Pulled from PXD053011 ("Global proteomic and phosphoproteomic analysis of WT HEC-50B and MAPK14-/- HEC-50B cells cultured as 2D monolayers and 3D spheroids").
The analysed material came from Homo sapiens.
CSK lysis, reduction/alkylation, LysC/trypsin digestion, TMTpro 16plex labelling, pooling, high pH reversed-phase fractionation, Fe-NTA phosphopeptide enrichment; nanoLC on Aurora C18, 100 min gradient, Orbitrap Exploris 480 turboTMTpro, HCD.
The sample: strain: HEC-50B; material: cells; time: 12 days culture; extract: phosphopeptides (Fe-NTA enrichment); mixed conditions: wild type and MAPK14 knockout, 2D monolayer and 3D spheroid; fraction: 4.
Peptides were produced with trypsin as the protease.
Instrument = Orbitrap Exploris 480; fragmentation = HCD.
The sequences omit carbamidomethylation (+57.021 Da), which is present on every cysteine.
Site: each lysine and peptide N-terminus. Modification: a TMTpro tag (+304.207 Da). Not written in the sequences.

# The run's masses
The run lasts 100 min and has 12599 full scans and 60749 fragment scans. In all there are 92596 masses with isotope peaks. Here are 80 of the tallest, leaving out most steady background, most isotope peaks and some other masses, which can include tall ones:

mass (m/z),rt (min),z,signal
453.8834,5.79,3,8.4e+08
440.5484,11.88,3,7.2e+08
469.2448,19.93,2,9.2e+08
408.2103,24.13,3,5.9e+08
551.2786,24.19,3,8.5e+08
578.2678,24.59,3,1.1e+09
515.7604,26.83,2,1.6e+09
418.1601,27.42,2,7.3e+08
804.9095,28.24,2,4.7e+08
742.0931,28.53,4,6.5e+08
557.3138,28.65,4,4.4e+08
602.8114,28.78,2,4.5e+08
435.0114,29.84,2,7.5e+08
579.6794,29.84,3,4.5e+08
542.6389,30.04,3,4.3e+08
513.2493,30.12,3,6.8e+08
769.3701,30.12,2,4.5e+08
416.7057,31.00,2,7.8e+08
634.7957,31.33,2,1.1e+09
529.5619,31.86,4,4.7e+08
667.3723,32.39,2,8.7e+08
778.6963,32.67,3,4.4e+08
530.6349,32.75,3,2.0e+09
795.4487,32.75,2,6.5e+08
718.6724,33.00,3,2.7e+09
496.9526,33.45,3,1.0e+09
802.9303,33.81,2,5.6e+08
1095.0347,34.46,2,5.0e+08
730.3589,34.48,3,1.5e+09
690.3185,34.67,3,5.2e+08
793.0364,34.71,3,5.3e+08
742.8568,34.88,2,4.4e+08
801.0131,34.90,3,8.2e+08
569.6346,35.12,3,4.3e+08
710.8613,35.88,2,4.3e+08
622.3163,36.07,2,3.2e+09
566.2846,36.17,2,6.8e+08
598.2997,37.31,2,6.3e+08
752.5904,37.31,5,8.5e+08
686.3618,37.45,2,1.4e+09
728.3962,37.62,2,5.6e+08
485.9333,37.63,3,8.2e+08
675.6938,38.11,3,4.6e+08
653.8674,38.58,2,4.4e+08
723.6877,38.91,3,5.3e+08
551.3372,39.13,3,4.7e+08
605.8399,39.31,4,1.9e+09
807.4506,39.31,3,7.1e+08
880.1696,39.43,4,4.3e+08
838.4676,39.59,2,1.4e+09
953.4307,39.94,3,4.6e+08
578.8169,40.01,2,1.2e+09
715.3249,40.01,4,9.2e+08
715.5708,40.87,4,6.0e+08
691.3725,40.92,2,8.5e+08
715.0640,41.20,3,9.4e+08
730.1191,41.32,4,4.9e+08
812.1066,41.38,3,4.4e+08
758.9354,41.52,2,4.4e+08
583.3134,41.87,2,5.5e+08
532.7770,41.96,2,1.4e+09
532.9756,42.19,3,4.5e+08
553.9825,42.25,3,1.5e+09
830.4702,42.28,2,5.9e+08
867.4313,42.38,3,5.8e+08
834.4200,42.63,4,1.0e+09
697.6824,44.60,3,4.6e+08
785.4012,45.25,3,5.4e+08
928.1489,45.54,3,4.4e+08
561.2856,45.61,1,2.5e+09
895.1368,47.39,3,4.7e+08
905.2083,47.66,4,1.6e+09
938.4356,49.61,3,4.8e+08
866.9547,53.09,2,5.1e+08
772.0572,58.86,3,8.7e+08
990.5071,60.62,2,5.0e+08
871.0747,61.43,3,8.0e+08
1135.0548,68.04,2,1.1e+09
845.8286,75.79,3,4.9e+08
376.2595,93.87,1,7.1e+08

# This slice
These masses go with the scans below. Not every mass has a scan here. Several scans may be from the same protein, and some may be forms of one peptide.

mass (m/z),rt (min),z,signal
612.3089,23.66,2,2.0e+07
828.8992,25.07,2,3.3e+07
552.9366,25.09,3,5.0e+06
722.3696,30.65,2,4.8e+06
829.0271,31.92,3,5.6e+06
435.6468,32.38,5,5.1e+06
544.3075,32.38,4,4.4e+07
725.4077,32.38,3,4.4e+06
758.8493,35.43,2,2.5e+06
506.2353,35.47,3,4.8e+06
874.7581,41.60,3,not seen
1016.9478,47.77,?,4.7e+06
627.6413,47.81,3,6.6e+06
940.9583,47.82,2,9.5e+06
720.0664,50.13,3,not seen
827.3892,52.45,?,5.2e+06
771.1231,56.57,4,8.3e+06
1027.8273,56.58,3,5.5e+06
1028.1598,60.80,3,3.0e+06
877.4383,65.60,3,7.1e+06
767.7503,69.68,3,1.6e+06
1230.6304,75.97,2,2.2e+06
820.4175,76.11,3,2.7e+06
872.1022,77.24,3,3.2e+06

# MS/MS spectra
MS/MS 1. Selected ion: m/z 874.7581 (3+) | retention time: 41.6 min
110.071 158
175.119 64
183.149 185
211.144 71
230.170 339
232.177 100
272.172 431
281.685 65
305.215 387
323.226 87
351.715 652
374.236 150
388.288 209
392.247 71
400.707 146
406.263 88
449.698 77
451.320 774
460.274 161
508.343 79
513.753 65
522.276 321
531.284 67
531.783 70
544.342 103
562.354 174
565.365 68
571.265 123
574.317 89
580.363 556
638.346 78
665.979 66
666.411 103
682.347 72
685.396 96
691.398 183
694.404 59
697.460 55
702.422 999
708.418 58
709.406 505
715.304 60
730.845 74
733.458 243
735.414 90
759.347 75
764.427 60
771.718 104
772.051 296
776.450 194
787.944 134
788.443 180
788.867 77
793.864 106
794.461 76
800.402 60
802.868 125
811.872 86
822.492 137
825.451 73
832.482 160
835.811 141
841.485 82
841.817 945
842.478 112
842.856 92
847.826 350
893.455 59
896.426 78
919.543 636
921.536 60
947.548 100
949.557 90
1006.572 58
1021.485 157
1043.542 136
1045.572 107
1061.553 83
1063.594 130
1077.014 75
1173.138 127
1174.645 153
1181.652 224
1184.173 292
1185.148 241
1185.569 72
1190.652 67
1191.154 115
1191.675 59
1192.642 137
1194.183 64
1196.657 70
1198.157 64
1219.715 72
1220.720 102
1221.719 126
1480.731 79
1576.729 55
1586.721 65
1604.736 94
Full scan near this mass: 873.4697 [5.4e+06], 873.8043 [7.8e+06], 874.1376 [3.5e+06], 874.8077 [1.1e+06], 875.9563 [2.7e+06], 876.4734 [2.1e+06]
Marked peaks: int(PL-CO) at 183.15; int(PL) at 211.14; b(2)^2 at 281.69; tag ion at 305.22; b(4)-H3PO4^2 at 351.72; b(4)^2 at 400.71; b(1) at 406.26; y(1) at 451.32; y(5)^2 at 460.27; b(6)^2 at 513.75; b(7)-H3PO4^2 at 522.28; y(2)-H2O at 562.35; b(7)^2 at 571.27; y(2) at 580.36; y(3)-H2O at 691.40; b(4)-H3PO4 at 702.42; y(3) at 709.41; b(10)^2 at 715.30; b(11)-H3PO4^2 at 730.85; b(12)-H3PO4^2 at 759.35; b(4) at 800.40; b(13)-H3PO4^2 at 802.87; y(4) at 822.49; b(13)-H2O^2 at 842.86; y(5) at 919.54; y(6) at 1006.57; b(7)-H3PO4 at 1043.54; y(7)-H2O at 1045.57; y(7) at 1063.59; y(8) at 1192.64; y(11) at 1480.73; b(13)-H3PO4 at 1604.74
Rank 1: TRGT(+79.97)PEDGACEGSPLEEK as its M+1 isotope
How sure: very strong, 98%

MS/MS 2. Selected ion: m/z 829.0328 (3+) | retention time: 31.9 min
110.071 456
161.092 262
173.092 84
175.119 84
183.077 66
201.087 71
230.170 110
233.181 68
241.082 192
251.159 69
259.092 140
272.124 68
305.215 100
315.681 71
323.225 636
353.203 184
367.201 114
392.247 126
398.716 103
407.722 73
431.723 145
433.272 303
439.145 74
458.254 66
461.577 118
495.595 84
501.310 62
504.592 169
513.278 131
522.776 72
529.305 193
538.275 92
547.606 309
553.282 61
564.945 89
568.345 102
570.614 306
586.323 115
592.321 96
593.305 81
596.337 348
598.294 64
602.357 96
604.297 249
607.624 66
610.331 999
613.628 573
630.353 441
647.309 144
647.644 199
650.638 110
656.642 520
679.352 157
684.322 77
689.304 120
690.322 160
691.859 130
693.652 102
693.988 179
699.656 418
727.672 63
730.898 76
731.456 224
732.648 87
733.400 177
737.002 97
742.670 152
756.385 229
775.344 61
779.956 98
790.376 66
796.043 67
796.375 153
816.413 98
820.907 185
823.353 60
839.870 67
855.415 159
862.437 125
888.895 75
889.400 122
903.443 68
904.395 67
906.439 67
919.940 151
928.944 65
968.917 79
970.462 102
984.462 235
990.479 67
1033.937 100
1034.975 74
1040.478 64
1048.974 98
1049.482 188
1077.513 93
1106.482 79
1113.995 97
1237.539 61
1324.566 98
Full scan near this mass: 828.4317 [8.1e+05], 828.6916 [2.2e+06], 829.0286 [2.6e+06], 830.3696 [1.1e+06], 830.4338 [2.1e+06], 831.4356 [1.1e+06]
Marked peaks: immonium H at 110.07; y(1) at 175.12; tag ion at 305.22; b(3)^2 at 315.68; b(1) at 392.25; b(5)-H2O^2 at 398.72; b(5)^2 at 407.72; a(2) at 501.31; y(5) at 513.28; b(7)-H2O^2 at 522.78; b(2) at 529.31; y(6)-H2O at 592.32; y(6)-NH3 at 593.31; a(3) at 602.36; y(6) at 610.33; b(3) at 630.35; y(7)-H3PO4 at 679.35; p-H3PO4^3 at 796.04; p-H3PO4^3 13C at 796.38; y(8)-H3PO4 at 816.41; b(14)-H3PO4^2 at 888.90; b(14)-H3PO4^2 13C at 889.40; y(9)-H3PO4 at 903.44; y(10)-H3PO4 at 990.48; y(11)-H3PO4 at 1077.51; y(12)-H3PO4 at 1237.54; y(13)-H3PO4 at 1324.57
Rank 1: SHTPSFTSCSSSHS(+79.97)PPGPSR as its M+1 isotope
How sure: strong, 85%

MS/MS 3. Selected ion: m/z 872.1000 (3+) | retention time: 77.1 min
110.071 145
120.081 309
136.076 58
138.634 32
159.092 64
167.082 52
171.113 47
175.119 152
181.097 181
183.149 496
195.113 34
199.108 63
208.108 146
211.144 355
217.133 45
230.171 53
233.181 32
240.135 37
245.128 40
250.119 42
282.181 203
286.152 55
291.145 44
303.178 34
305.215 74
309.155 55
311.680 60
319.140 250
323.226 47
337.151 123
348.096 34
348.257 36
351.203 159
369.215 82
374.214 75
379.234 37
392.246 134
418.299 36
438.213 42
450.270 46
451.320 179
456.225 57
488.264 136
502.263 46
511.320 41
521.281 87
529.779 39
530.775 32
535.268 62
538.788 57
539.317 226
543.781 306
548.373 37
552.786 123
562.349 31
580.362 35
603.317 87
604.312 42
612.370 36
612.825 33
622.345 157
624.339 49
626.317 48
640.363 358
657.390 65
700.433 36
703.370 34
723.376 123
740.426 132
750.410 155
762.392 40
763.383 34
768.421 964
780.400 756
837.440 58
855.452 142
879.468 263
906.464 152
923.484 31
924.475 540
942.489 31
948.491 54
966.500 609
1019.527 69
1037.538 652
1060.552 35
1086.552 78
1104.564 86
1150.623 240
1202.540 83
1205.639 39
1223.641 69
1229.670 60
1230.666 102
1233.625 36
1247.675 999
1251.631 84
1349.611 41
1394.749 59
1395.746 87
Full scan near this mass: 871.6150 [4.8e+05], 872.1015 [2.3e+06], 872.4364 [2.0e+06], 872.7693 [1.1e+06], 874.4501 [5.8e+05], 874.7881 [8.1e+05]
Marked peaks: immonium F at 120.08; int(PT-CO) at 171.11; y(1) at 175.12; int(PT-H2O) at 181.10; int(PL-CO) at 183.15; int(PT) at 199.11; int(PL) at 211.14; int(FP-CO) at 217.13; int(FP) at 245.13; int(PLA) at 282.18; y(2)-NH3 at 286.15; y(2) at 303.18; tag ion at 305.22; int(PLAS) at 369.22; y(3) at 374.21; b(1) at 392.25; a(2) at 511.32; y(4) at 521.28; b(2) at 539.32; a(3) at 612.37; y(12)^2 at 624.34; b(3) at 640.36; y(6) at 723.38; a(4) at 740.43; b(4)-H2O at 750.41; y(7)-H2O at 762.39; b(4) at 768.42; y(7) at 780.40; b(5)-H2O at 837.44; b(5) at 855.45; y(8) at 879.47; b(6)-H3PO4 at 924.48; y(9)-H2O at 948.49; y(9) at 966.50; y(10)-H2O at 1019.53; y(10) at 1037.54; y(11) at 1150.62; b(8)-H2O at 1202.54; y(12)-H2O at 1229.67; y(12) at 1247.68; b(9)-H2O at 1349.61; y(13) at 1394.75; y(13) 13C at 1395.75
Rank 1: SFTQSS(+79.97)PTFPLASVGTTFAQR
How sure: strong, 95%

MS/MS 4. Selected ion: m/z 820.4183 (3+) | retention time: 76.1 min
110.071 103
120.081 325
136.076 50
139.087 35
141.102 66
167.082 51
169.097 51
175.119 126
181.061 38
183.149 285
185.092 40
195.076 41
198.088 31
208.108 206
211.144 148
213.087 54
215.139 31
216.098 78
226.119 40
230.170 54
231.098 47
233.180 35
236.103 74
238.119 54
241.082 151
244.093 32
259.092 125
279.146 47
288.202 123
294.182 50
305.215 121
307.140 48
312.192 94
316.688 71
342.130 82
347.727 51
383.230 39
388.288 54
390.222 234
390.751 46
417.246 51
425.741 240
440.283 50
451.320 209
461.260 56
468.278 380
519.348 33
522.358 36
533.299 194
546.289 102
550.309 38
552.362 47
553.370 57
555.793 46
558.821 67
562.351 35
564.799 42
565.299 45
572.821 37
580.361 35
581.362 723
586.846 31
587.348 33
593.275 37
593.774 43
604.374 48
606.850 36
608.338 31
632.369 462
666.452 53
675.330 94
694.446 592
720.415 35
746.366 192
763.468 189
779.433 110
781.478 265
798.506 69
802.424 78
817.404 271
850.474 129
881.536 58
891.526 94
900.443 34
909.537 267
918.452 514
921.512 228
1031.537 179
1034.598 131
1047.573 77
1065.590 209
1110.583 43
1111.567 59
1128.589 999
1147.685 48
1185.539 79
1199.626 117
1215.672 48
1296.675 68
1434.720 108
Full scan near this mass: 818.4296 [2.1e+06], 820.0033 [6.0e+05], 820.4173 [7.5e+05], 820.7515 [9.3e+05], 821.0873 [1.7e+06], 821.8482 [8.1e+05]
Marked peaks: immonium Y at 136.08; int(PA-CO) at 141.10; int(PA) at 169.10; y(1) at 175.12; int(PL-CO) at 183.15; int(SQ-H2O) at 198.09; int(PL) at 211.14; int(LT) at 215.14; int(SQ) at 216.10; int(EE-CO) at 231.10; int(EE-H2O) at 241.08; int(EE) at 259.09; y(2) at 288.20; int(PLT-H2O) at 294.18; tag ion at 305.22; int(PLT) at 312.19; int(APLT) at 383.23; y(3) at 417.25; a(1) at 440.28; b(1) at 468.28; y(4) at 546.29; a(2) at 553.37; y(10)-H2O^2 at 555.79; y(10)^2 at 564.80; y(10)^2 13C at 565.30; b(2) at 581.36; a(3) at 666.45; y(5) at 675.33; b(3) at 694.45; y(6) at 746.37; b(4)-H2O at 763.47; b(4) at 781.48; y(7) at 817.40; a(5) at 881.54; b(5)-H2O at 891.53; y(8)-H2O at 900.44; b(5) at 909.54; y(8) at 918.45; y(9) at 1031.54; b(7)-H3PO4 at 1065.59; y(10)-H2O at 1110.58; y(10)-NH3 at 1111.57; y(10) at 1128.59; y(11) at 1199.63; y(12) at 1296.68
Rank 1: YLLSQSS(+79.97)PAPLTAAEEELR
How sure: moderate, 65%
Not ruled out: YLLSQS(+79.97)SPAPLTAAEEELR [very weak, 30%]

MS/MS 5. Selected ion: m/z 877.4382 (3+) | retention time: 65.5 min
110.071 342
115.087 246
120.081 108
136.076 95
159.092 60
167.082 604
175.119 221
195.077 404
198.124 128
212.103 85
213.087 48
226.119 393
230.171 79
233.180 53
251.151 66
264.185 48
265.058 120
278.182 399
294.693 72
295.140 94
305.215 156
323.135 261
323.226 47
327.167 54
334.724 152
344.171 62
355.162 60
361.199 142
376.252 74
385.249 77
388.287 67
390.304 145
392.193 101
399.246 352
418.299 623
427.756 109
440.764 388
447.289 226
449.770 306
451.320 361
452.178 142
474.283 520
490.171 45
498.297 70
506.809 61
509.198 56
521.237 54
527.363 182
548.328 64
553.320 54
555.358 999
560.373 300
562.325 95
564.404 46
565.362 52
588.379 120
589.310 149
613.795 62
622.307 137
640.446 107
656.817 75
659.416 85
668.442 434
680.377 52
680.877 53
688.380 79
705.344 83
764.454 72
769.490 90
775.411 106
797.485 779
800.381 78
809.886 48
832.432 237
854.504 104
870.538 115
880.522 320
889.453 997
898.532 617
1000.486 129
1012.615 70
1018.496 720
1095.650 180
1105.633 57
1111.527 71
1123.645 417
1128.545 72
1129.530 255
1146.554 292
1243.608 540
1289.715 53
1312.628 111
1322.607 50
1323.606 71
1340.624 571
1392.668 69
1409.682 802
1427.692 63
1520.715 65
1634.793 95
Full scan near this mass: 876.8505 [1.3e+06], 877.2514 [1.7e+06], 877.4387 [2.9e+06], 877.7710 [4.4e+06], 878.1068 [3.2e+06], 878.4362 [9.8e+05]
Marked peaks: immonium H at 110.07; immonium W at 159.09; y(1) at 175.12; int(PQ-CO) at 198.12; int(PQ) at 226.12; int(HL) at 251.15; int(PS(+79.97)) at 265.06; b(2)^2 at 278.18; tag ion at 305.22; int(TPQ) at 327.17; b(3)^2 at 334.72; y(2)-NH3 at 344.17; int(PQE) at 355.16; y(2) at 361.20; a(1) at 390.30; b(4)^2 at 399.25; b(1) at 418.30; b(5)-H2O^2 at 440.76; b(5)^2 at 449.77; y(3) at 474.28; int(PQPS(+79.97)) at 490.17; b(6)^2 at 498.30; a(2) at 527.36; b(7)-H2O^2 at 553.32; b(2) at 555.36; b(7)^2 at 562.33; y(4) at 589.31; y(11)-NH3^2 at 613.80; y(11)^2 at 622.31; a(3) at 640.45; y(12)-H3PO4^2 at 656.82; b(3) at 668.44; y(5) at 688.38; y(13)-H3PO4^2 at 705.34; a(4) at 769.49; y(6) at 775.41; b(4) at 797.49; y(7) at 832.43; a(5) at 870.54; b(5)-H2O at 880.52; y(8) at 889.45; b(5) at 898.53; y(9)-H2O at 1000.49; y(9) at 1018.50; a(7) at 1095.65; b(7)-H2O at 1105.63; b(7) at 1123.65; y(10)-H2O at 1128.55; y(10)-NH3 at 1129.53; y(10) at 1146.55; y(11) at 1243.61; b(9)-H3PO4 at 1289.72; y(12)-H3PO4 at 1312.63; y(13)-H3PO4 at 1409.68; y(15)-H3PO4 at 1634.79
Rank 1: LHLETPQPS(+79.97)PQEGGSVDIWR
How sure: very strong, 99%

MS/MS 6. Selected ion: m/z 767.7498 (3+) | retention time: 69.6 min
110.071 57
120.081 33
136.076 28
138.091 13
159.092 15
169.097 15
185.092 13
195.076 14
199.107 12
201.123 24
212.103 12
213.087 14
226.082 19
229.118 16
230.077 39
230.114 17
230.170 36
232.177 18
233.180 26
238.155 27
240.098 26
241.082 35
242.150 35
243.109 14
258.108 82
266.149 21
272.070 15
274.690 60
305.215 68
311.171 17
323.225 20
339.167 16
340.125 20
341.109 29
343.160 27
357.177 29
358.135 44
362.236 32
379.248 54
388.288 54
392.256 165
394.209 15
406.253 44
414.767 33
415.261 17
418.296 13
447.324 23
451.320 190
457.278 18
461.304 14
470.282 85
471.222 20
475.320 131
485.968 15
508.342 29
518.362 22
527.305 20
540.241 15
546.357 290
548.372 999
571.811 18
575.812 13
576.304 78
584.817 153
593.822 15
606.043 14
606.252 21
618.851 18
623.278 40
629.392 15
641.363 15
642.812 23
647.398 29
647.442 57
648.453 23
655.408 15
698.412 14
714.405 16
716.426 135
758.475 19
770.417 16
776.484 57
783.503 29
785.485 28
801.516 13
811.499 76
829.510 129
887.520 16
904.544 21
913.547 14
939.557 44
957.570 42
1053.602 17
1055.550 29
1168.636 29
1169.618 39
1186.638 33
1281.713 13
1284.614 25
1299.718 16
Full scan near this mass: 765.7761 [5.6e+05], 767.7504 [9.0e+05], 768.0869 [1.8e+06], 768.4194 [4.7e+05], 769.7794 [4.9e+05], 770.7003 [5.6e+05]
Marked peaks: int(DL-CO) at 201.12; int(DL) at 229.12; int(ND) at 230.08; int(QE-CO) at 230.11; int(QE-H2O) at 240.10; int(LQ) at 242.15; int(QN) at 243.11; int(QE) at 258.11; y(2)^2 at 274.69; tag ion at 305.22; int(NDL) at 343.16; int(DLQ) at 357.18; int(QND) at 358.14; b(1) at 362.24; a(2) at 447.32; y(1) at 451.32; int(LQND) at 471.22; b(2) at 475.32; a(3) at 518.36; b(3) at 546.36; y(2) at 548.37; b(4)-H2O at 629.39; b(4) at 647.40; y(3) at 647.44; b(5)-H3PO4 at 716.43; y(4)-H2O at 758.48; y(4) at 776.48; b(6)-H3PO4 at 829.51; y(5)-NH3 at 887.52; y(5) at 904.54; b(7)-H3PO4 at 957.57; b(7) at 1055.55; b(9)-H3PO4 at 1186.64; b(9) at 1284.61; b(10)-H3PO4 at 1299.72
Rank 1: GLATS(+79.97)LQNDLQEVPK
How sure: strong, 95%

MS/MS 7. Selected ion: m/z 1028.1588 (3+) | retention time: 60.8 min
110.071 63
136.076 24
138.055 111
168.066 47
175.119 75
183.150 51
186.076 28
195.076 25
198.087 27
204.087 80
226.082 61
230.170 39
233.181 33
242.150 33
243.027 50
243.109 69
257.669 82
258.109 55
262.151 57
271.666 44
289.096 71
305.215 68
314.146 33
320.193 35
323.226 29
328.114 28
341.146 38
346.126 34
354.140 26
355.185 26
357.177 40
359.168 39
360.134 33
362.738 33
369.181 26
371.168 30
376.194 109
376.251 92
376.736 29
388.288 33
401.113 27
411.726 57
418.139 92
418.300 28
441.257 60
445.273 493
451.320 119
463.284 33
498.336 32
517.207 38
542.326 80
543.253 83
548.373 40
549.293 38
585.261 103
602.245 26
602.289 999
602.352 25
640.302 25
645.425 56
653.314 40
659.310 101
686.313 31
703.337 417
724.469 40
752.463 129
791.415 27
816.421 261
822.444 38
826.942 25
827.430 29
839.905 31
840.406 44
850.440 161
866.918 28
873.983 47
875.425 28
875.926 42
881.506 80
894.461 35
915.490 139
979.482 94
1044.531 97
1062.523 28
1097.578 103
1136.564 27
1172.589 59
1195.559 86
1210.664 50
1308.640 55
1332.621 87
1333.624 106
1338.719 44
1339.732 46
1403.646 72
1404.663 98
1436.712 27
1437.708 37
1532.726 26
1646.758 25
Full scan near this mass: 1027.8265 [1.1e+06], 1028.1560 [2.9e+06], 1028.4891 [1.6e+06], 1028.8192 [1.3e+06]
Marked peaks: y(1) at 175.12; int(LQ) at 242.15; int(QN) at 243.11; int(QE) at 258.11; y(2) at 262.15; int(CQ) at 289.10; tag ion at 305.22; int(NQA) at 314.15; int(ETD-H2O) at 328.11; int(PEN) at 341.15; int(ETD) at 346.13; int(DLQ) at 357.18; y(3)-NH3 at 359.17; int(QAC) at 360.13; int(QNQ) at 371.17; y(3) at 376.19; b(1) at 376.25; int(CQE) at 418.14; b(2)-H3PO4 at 445.27; int(CQEV) at 517.21; b(3)-H3PO4 at 542.33; b(2) at 543.25; y(5)-NH3 at 585.26; y(5) at 602.29; b(3) at 640.30; int(PPIETD) at 653.31; y(6)-NH3 at 686.31; y(6) at 703.34; b(5)-H3PO4 at 752.46; y(7) at 816.42; a(5) at 822.44; b(5) at 850.44; b(6)-H3PO4 at 881.51; y(8) at 915.49; b(6) at 979.48; y(9) at 1044.53; b(7)-H2O at 1062.52; b(8)-H3PO4 at 1097.58; y(10) at 1172.59; b(8) at 1195.56; b(9)-H3PO4 at 1210.66; b(9) at 1308.64; y(11) at 1332.62; y(11) 13C at 1333.62; b(10)-H3PO4 at 1338.72; b(10)-H3PO4 13C at 1339.73; y(12) at 1403.65; b(10) at 1436.71; b(10) 13C at 1437.71; b(11)-H2O at 1532.73
Rank 1: AS(+79.97)PPIETDLQNQACQEVLTPENSR as its M+1 isotope
How sure: very strong, 98%

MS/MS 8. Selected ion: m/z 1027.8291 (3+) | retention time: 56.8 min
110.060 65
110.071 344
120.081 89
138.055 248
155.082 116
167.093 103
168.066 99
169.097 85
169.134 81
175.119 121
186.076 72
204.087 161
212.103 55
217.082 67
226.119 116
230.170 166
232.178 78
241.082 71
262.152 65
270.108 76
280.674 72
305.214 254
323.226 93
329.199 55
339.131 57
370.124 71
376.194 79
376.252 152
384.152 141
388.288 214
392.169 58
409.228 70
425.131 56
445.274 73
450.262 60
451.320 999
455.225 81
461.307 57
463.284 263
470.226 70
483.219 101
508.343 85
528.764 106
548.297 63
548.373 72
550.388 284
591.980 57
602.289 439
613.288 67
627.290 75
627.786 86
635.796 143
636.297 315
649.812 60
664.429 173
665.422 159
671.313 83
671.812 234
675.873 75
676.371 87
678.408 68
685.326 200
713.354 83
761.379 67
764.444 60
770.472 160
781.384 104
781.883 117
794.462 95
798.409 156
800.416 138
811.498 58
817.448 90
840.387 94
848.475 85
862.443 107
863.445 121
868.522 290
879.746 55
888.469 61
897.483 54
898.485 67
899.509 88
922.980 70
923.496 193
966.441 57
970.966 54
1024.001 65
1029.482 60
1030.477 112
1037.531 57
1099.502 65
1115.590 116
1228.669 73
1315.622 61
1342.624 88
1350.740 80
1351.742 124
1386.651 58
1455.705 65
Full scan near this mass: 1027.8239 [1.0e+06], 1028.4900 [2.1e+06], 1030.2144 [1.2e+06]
Marked peaks: y(1) at 175.12; y(2) at 262.15; tag ion at 305.21; y(3) at 376.19; b(1) at 376.25; b(2)-H2O at 445.27; b(2) at 463.28; y(5) at 602.29; y(6)-H3PO4 at 685.33; b(5) at 770.47; y(7)-H3PO4 at 798.41; y(8)-H3PO4 at 897.48; b(6) at 899.51; b(8) at 1115.59; b(9) at 1228.67
Rank 1: ASPPIETDLQNQACQEVLT(+79.97)PENSR
How sure: strong, 90%

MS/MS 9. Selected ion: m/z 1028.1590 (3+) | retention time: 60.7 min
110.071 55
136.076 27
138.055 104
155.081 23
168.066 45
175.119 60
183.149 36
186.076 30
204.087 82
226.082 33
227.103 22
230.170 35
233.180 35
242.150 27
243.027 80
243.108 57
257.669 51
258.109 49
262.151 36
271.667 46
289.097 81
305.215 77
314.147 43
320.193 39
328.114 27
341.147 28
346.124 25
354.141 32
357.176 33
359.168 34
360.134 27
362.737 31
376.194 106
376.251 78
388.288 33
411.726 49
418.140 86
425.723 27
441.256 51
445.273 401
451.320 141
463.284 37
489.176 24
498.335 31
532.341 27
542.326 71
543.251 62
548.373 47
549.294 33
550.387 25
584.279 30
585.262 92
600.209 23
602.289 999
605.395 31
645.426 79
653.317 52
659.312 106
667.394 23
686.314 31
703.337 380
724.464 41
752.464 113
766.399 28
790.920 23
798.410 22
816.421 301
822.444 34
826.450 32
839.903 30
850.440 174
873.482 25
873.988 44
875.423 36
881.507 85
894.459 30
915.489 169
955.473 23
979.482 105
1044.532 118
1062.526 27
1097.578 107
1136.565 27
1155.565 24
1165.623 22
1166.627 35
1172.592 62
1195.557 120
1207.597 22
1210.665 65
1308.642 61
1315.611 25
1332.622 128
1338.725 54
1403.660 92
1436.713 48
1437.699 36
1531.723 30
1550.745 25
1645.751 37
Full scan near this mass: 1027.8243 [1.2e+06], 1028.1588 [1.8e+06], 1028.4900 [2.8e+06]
Marked peaks: y(1) at 175.12; int(PE) at 227.10; int(LQ) at 242.15; int(QN) at 243.11; int(QE) at 258.11; y(2) at 262.15; int(CQ) at 289.10; tag ion at 305.22; int(NQA) at 314.15; int(ETD-H2O) at 328.11; int(PEN) at 341.15; int(ETD) at 346.12; int(DLQ) at 357.18; y(3)-NH3 at 359.17; int(QAC) at 360.13; y(3) at 376.19; b(1) at 376.25; int(CQE) at 418.14; b(2)-H3PO4 at 445.27; int(ACQE) at 489.18; b(3)-H3PO4 at 542.33; b(2) at 543.25; y(5)-H2O at 584.28; y(5)-NH3 at 585.26; y(5) at 602.29; int(PPIETD) at 653.32; y(6)-NH3 at 686.31; y(6) at 703.34; b(5)-H3PO4 at 752.46; y(7)-H2O at 798.41; y(7) at 816.42; a(5) at 822.44; b(5) at 850.44; b(6)-H3PO4 at 881.51; y(8) at 915.49; b(6) at 979.48; y(9) at 1044.53; b(7)-H2O at 1062.53; b(8)-H3PO4 at 1097.58; y(10)-NH3 at 1155.57; y(10) at 1172.59; b(8) at 1195.56; b(9)-H3PO4 at 1210.67; b(9) at 1308.64; y(11) at 1332.62; b(10)-H3PO4 at 1338.73; y(12) at 1403.66; y(13) at 1531.72; b(11) at 1550.75; y(14) at 1645.75
Rank 1: AS(+79.97)PPIETDLQNQACQEVLTPENSR as its M+1 isotope
How sure: very strong, 99%

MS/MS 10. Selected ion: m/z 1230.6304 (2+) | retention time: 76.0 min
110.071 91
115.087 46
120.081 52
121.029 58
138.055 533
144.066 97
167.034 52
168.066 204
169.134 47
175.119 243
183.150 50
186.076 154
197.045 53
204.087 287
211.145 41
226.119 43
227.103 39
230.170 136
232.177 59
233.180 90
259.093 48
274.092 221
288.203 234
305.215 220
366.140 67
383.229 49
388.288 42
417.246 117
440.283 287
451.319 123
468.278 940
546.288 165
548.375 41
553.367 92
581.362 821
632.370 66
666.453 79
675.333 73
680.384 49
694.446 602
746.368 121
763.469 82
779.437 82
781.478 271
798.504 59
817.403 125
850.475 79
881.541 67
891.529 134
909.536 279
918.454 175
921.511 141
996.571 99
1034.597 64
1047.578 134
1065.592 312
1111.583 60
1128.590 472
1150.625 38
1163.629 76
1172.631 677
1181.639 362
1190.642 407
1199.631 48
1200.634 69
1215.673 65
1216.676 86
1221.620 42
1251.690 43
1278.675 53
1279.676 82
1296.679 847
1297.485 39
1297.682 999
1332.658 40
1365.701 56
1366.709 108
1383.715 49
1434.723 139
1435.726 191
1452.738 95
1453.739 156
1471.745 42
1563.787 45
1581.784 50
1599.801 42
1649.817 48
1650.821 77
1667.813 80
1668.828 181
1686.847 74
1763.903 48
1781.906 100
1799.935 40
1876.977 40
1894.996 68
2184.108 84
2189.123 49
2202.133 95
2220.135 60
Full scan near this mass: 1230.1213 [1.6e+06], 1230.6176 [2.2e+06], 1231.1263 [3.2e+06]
Marked peaks: y(1) at 175.12; int(PL-CO) at 183.15; int(PL) at 211.15; int(EE) at 259.09; y(2) at 288.20; tag ion at 305.22; int(APLT) at 383.23; y(3) at 417.25; a(1) at 440.28; b(1) at 468.28; y(4) at 546.29; a(2) at 553.37; b(2) at 581.36; a(3) at 666.45; y(5) at 675.33; b(3) at 694.45; y(6) at 746.37; b(4)-H2O at 763.47; b(4) at 781.48; y(7) at 817.40; a(5) at 881.54; b(5)-H2O at 891.53; b(5) at 909.54; y(8) at 918.45; b(6) at 996.57; b(7)-H3PO4 at 1065.59; y(10) at 1128.59; y(11) at 1199.63; y(11) 13C at 1200.63; p-NH3^2 at 1221.62; y(12)-H2O at 1278.68; y(12)-H2O 13C at 1279.68; y(12) at 1296.68; y(12) 13C at 1297.68; y(13)-H3PO4 at 1365.70; y(13)-H3PO4 13C at 1366.71; y(14)-H3PO4 at 1452.74; y(14)-H3PO4 13C at 1453.74; y(16)-H3PO4 at 1667.81; y(16)-H3PO4 13C at 1668.83
Rank 1: YLLSQSS(+79.97)PAPLTAAEEELR as its M+1 isotope
How sure: strong, 95%
Not ruled out: YLLSQS(+79.97)SPAPLTAAEEELR as its M+1 isotope [very weak, 5%]

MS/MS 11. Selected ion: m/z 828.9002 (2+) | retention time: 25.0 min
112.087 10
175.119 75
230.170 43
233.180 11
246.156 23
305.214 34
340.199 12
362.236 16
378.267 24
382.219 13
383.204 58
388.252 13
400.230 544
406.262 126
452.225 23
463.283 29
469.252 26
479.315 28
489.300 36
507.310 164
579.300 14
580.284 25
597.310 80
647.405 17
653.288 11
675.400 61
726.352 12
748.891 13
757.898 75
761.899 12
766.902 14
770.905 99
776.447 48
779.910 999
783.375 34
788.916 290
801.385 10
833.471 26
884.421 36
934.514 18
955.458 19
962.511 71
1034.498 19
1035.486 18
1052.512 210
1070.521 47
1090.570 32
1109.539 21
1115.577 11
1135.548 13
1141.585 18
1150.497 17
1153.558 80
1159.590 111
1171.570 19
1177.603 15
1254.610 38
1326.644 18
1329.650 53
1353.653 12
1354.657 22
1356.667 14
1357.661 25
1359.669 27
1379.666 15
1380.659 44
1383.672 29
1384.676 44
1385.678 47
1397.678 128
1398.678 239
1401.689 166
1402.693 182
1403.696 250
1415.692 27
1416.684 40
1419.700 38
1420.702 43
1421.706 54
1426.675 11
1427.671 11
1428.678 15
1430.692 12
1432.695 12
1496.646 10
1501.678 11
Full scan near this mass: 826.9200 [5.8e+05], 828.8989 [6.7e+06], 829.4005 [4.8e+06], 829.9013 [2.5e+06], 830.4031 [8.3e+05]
Marked peaks: immonium R-NH3 at 112.09; y(1) at 175.12; y(2) at 246.16; tag ion at 305.21; a(1) at 378.27; y(4)-H2O at 382.22; y(4)-NH3 at 383.20; y(4) at 400.23; b(1) at 406.26; y(5)-H3PO4 at 469.25; a(2) at 479.32; b(2)-H2O at 489.30; b(2) at 507.31; y(6)-H3PO4 at 597.31; a(4) at 647.41; b(4) at 675.40; y(7)-H3PO4 at 726.35; b(5) at 776.45; p-H3PO4^2 at 779.91; y(8)-H3PO4 at 783.38; b(6) at 833.47; y(9)-H3PO4 at 884.42; a(7) at 934.51; y(10)-H3PO4 at 955.46; b(7) at 962.51; y(11)-H3PO4 at 1052.51; b(8) at 1090.57; y(11) at 1150.50; y(12)-H3PO4 at 1153.56; b(9)-H3PO4 at 1159.59
Rank 1: TTPATGEQS(+79.97)PGAR
How sure: very strong, 99%

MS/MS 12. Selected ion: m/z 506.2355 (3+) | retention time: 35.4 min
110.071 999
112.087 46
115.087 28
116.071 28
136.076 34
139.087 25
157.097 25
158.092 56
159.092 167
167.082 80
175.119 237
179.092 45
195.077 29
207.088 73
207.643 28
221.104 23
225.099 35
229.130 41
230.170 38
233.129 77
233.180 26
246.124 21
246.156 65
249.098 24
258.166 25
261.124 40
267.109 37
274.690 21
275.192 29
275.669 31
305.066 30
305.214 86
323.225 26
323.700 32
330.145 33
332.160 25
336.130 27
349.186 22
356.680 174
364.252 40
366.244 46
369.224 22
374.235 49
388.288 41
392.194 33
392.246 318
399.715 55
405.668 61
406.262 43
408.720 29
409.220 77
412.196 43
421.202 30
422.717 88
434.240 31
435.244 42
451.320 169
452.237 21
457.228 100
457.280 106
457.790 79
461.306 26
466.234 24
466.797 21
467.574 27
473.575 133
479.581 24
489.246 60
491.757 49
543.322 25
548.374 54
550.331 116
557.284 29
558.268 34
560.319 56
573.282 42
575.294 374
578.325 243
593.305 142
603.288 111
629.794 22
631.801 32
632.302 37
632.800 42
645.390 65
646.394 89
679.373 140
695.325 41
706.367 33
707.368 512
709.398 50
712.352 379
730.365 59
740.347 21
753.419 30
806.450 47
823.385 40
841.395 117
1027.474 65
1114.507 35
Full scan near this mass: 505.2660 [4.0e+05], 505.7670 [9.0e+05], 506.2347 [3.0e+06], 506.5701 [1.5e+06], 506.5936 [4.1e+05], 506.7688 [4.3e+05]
Marked peaks: immonium H at 110.07; immonium R-NH3 at 112.09; immonium Y at 136.08; y(1)-NH3 at 158.09; immonium W at 159.09; y(1) at 175.12; y(2)-NH3 at 229.13; int(PY-CO) at 233.13; y(2) at 246.16; int(EH-H2O) at 249.10; int(PY) at 261.12; int(EH) at 267.11; int(HS(+79.97)) at 305.07; tag ion at 305.21; int(PYA) at 332.16; y(6)-H3PO4^2 at 356.68; a(1) at 364.25; y(3)-NH3 at 392.19; b(1) at 392.25; y(6)^2 at 405.67; y(3) at 409.22; y(7)-H3PO4^2 at 421.20; b(4)^2 at 422.72; b(5)-H3PO4^2 at 457.23; p-H3PO4^3 at 473.58; y(4)-NH3 at 489.25; a(2) at 550.33; b(2)-H2O at 560.32; y(5)-H3PO4 at 575.29; b(2) at 578.33; a(3) at 679.37; b(3) at 707.37; y(6)-H3PO4 at 712.35; y(7)-H3PO4 at 841.40; y(8)-H3PO4 at 1027.47
Rank 1: SWEHS(+79.97)PYAR
How sure: very strong, 99%

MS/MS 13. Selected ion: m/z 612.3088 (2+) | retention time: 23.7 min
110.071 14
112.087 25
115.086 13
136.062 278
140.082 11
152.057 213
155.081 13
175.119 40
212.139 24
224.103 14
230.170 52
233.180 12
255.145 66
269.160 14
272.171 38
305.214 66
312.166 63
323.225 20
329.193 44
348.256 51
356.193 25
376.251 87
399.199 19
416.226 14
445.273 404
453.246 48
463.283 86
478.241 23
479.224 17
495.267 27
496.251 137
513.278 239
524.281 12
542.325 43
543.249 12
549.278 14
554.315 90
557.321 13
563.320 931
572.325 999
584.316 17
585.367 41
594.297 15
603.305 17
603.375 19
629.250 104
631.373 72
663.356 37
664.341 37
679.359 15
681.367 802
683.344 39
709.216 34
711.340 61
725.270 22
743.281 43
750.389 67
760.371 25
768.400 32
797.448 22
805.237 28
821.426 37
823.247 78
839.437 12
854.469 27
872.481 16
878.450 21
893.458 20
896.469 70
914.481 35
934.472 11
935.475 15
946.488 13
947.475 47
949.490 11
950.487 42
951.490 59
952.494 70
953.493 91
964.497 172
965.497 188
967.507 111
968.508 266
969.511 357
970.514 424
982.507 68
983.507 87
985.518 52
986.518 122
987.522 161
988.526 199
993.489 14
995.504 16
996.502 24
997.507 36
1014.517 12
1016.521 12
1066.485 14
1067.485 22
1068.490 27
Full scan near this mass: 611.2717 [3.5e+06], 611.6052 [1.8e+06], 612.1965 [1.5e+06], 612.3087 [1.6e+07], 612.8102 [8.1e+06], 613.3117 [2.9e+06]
Marked peaks: immonium R-NH3 at 112.09; y(1) at 175.12; y(2)-NH3 at 255.15; y(2) at 272.17; tag ion at 305.21; y(3)-NH3 at 312.17; y(3) at 329.19; a(1) at 348.26; b(1) at 376.25; y(4)-NH3 at 399.20; y(4) at 416.23; b(2)-H3PO4 at 445.27; y(5)-H2O at 495.27; y(5)-NH3 at 496.25; y(5) at 513.28; b(3)-H3PO4 at 542.33; b(2) at 543.25; p-H3PO4^2 at 563.32; y(6) at 584.32; p-H2O^2 at 603.31; y(7)-H2O at 663.36; y(7)-NH3 at 664.34; y(7) at 681.37; a(4) at 683.34; b(4) at 711.34; y(8)-H3PO4 at 750.39; b(6)-H3PO4 at 797.45; b(7)-H3PO4 at 854.47
Rank 1: AS(+79.97)PAPSGPR
How sure: very strong, 99%

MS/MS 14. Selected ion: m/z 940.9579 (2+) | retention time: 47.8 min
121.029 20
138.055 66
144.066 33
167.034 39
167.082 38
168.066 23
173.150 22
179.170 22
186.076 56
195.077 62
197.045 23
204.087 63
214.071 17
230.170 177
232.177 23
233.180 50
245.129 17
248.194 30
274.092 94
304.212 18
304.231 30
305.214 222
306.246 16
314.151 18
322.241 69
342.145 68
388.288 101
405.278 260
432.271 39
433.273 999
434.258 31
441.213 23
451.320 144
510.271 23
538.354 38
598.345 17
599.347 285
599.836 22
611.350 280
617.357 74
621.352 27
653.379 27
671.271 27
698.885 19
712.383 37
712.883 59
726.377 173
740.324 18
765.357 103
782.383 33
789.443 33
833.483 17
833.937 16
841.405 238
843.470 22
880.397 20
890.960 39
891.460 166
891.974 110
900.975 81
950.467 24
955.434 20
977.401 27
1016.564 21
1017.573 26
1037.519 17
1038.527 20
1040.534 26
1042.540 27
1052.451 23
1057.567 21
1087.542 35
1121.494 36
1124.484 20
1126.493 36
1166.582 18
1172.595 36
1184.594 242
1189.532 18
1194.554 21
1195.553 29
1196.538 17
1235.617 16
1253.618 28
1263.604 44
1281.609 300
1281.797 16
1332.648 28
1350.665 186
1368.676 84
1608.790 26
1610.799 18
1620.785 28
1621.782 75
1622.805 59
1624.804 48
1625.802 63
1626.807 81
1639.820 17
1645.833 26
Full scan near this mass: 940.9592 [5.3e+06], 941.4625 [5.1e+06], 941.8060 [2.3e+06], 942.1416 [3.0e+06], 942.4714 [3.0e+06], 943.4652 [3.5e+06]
Marked peaks: int(PF) at 245.13; tag ion at 305.21; a(1) at 405.28; b(1) at 433.27; y(1) at 451.32; b(3)-H3PO4 at 599.35; y(2) at 611.35; y(3) at 726.38; y(4) at 841.41; b(5)-H3PO4 at 843.47; p-H3PO4^2 at 891.97; b(7)-H3PO4 at 1057.57; y(6) at 1087.54; y(7)-H2O at 1166.58; b(8)-H3PO4 at 1172.60; y(7) at 1184.59; y(8)-H3PO4 at 1253.62; y(9)-H3PO4 at 1350.67
Rank 1: QPS(+79.97)PFVDDCK
How sure: very strong, 99%

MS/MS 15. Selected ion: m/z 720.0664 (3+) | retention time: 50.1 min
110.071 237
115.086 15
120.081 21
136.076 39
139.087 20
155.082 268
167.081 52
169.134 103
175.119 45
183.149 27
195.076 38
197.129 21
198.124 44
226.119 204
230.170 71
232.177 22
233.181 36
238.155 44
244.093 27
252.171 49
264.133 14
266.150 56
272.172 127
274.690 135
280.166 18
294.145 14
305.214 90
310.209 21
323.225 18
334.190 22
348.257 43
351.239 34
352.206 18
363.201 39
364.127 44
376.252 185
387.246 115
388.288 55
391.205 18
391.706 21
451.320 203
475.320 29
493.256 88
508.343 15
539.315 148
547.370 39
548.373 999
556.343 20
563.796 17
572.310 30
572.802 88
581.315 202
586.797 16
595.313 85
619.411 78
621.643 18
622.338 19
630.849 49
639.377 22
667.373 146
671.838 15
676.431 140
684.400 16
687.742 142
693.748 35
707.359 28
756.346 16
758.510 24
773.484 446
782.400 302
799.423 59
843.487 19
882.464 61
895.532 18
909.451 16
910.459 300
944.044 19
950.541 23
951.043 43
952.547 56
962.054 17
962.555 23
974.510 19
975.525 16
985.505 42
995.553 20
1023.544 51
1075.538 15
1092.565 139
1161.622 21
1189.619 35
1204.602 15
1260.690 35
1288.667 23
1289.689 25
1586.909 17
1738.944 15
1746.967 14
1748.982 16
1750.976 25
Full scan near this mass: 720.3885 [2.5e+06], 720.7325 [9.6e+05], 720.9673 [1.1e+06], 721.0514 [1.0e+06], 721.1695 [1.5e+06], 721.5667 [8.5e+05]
Marked peaks: y(1) at 175.12; y(2) at 272.17; tag ion at 305.21; a(1) at 348.26; b(1) at 376.25; b(2) at 475.32
Rank 1: AVGNGAAEISLKS(+79.97)PR
How sure: strong, 85%

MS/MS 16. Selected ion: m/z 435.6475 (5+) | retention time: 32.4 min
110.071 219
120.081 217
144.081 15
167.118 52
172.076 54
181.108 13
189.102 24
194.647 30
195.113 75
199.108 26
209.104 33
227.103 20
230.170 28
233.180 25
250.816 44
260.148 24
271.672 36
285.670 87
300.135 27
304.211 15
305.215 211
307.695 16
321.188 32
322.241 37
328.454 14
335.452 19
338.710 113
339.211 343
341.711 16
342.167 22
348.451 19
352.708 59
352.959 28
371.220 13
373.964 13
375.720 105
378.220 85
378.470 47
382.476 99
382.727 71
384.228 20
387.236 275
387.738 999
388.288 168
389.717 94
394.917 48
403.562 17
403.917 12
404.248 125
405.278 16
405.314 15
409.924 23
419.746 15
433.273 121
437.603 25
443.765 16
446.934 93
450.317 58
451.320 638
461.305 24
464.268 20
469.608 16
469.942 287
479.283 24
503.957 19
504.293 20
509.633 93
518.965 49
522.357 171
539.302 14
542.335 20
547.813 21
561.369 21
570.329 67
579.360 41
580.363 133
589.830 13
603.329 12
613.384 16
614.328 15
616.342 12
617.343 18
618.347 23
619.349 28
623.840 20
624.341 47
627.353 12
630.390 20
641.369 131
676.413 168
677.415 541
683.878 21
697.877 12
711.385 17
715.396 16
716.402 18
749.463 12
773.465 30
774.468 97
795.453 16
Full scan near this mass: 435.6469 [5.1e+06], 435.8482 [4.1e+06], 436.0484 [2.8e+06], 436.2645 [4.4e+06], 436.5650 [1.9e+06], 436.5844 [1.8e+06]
Marked peaks: immonium H at 110.07; immonium F at 120.08; b(4)^3 at 260.15; b(2)^2 at 285.67; tag ion at 305.22; b(3)^2 at 321.19; b(4)^2 at 389.72; b(5)^3 at 404.25; a(1) at 405.28; b(1) at 433.27; b(6)^3 at 446.93; y(1) at 451.32; y(2) at 522.36; a(2) at 542.34; b(2) at 570.33; b(3)-NH3 at 624.34; b(3) at 641.37
Rank 1: QHAHKQS(+79.97)FAK
How sure: very strong, 99%

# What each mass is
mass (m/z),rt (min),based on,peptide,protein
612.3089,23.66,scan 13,AS(+79.97)PAPSGPR,RBM20
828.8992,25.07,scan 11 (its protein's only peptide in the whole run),TTPATGEQS(+79.97)PGAR,WWP2 (rests on one peptide)
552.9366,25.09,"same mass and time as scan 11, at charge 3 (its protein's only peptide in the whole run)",TTPATGEQS(+79.97)PGAR,WWP2 (rests on one peptide)
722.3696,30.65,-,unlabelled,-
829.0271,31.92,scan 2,SHTPSFTSCSSSHS(+79.97)PPGPSR as its M+1 isotope,RBM20
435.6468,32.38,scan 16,QHAHKQS(+79.97)FAK,TWF1
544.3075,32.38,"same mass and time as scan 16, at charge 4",QHAHKQS(+79.97)FAK,TWF1
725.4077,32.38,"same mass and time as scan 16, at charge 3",QHAHKQS(+79.97)FAK,TWF1
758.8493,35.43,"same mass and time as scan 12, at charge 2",SWEHS(+79.97)PYAR,RBM20
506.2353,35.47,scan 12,SWEHS(+79.97)PYAR,RBM20
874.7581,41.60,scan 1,TRGT(+79.97)PEDGACEGSPLEEK as its M+1 isotope,RBM20
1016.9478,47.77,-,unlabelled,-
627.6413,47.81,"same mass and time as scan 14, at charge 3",QPS(+79.97)PFVDDCK,RBM20
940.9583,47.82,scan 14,QPS(+79.97)PFVDDCK,RBM20
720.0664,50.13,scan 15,AVGNGAAEISLKS(+79.97)PR,RBM20
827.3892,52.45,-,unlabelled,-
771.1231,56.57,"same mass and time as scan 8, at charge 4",ASPPIETDLQNQACQEVLT(+79.97)PENSR,RBM20
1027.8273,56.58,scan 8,ASPPIETDLQNQACQEVLT(+79.97)PENSR,RBM20
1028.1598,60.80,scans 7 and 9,AS(+79.97)PPIETDLQNQACQEVLTPENSR as its M+1 isotope,RBM20
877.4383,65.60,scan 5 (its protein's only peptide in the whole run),LHLETPQPS(+79.97)PQEGGSVDIWR,CDC42EP2 (rests on one peptide)
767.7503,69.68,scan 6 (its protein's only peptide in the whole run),GLATS(+79.97)LQNDLQEVPK,SPART (rests on one peptide)
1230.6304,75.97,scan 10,YLLSQSS(+79.97)PAPLTAAEEELR as its M+1 isotope (site uncertain),TWF1
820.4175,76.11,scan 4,YLLSQSS(+79.97)PAPLTAAEEELR (site uncertain),TWF1
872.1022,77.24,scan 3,SFTQSS(+79.97)PTFPLASVGTTFAQR,RBM20

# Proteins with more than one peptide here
- Scans 1, 2, 3, 7, 8, 9, 12, 13, 14 and 15: 8 peptides of RNA-binding protein 20 (RBM20, Q5T481). These scans cover residues 31-39, 493-513, 647-666, 675-683, 968-982 and 1058-1109 of its 1227 residues.
- Scans 4, 10 and 16: 2 peptides of Twinfilin-1 (TWF1, Q12792). These scans cover residues 137-155 and 316-325 of its 350 residues.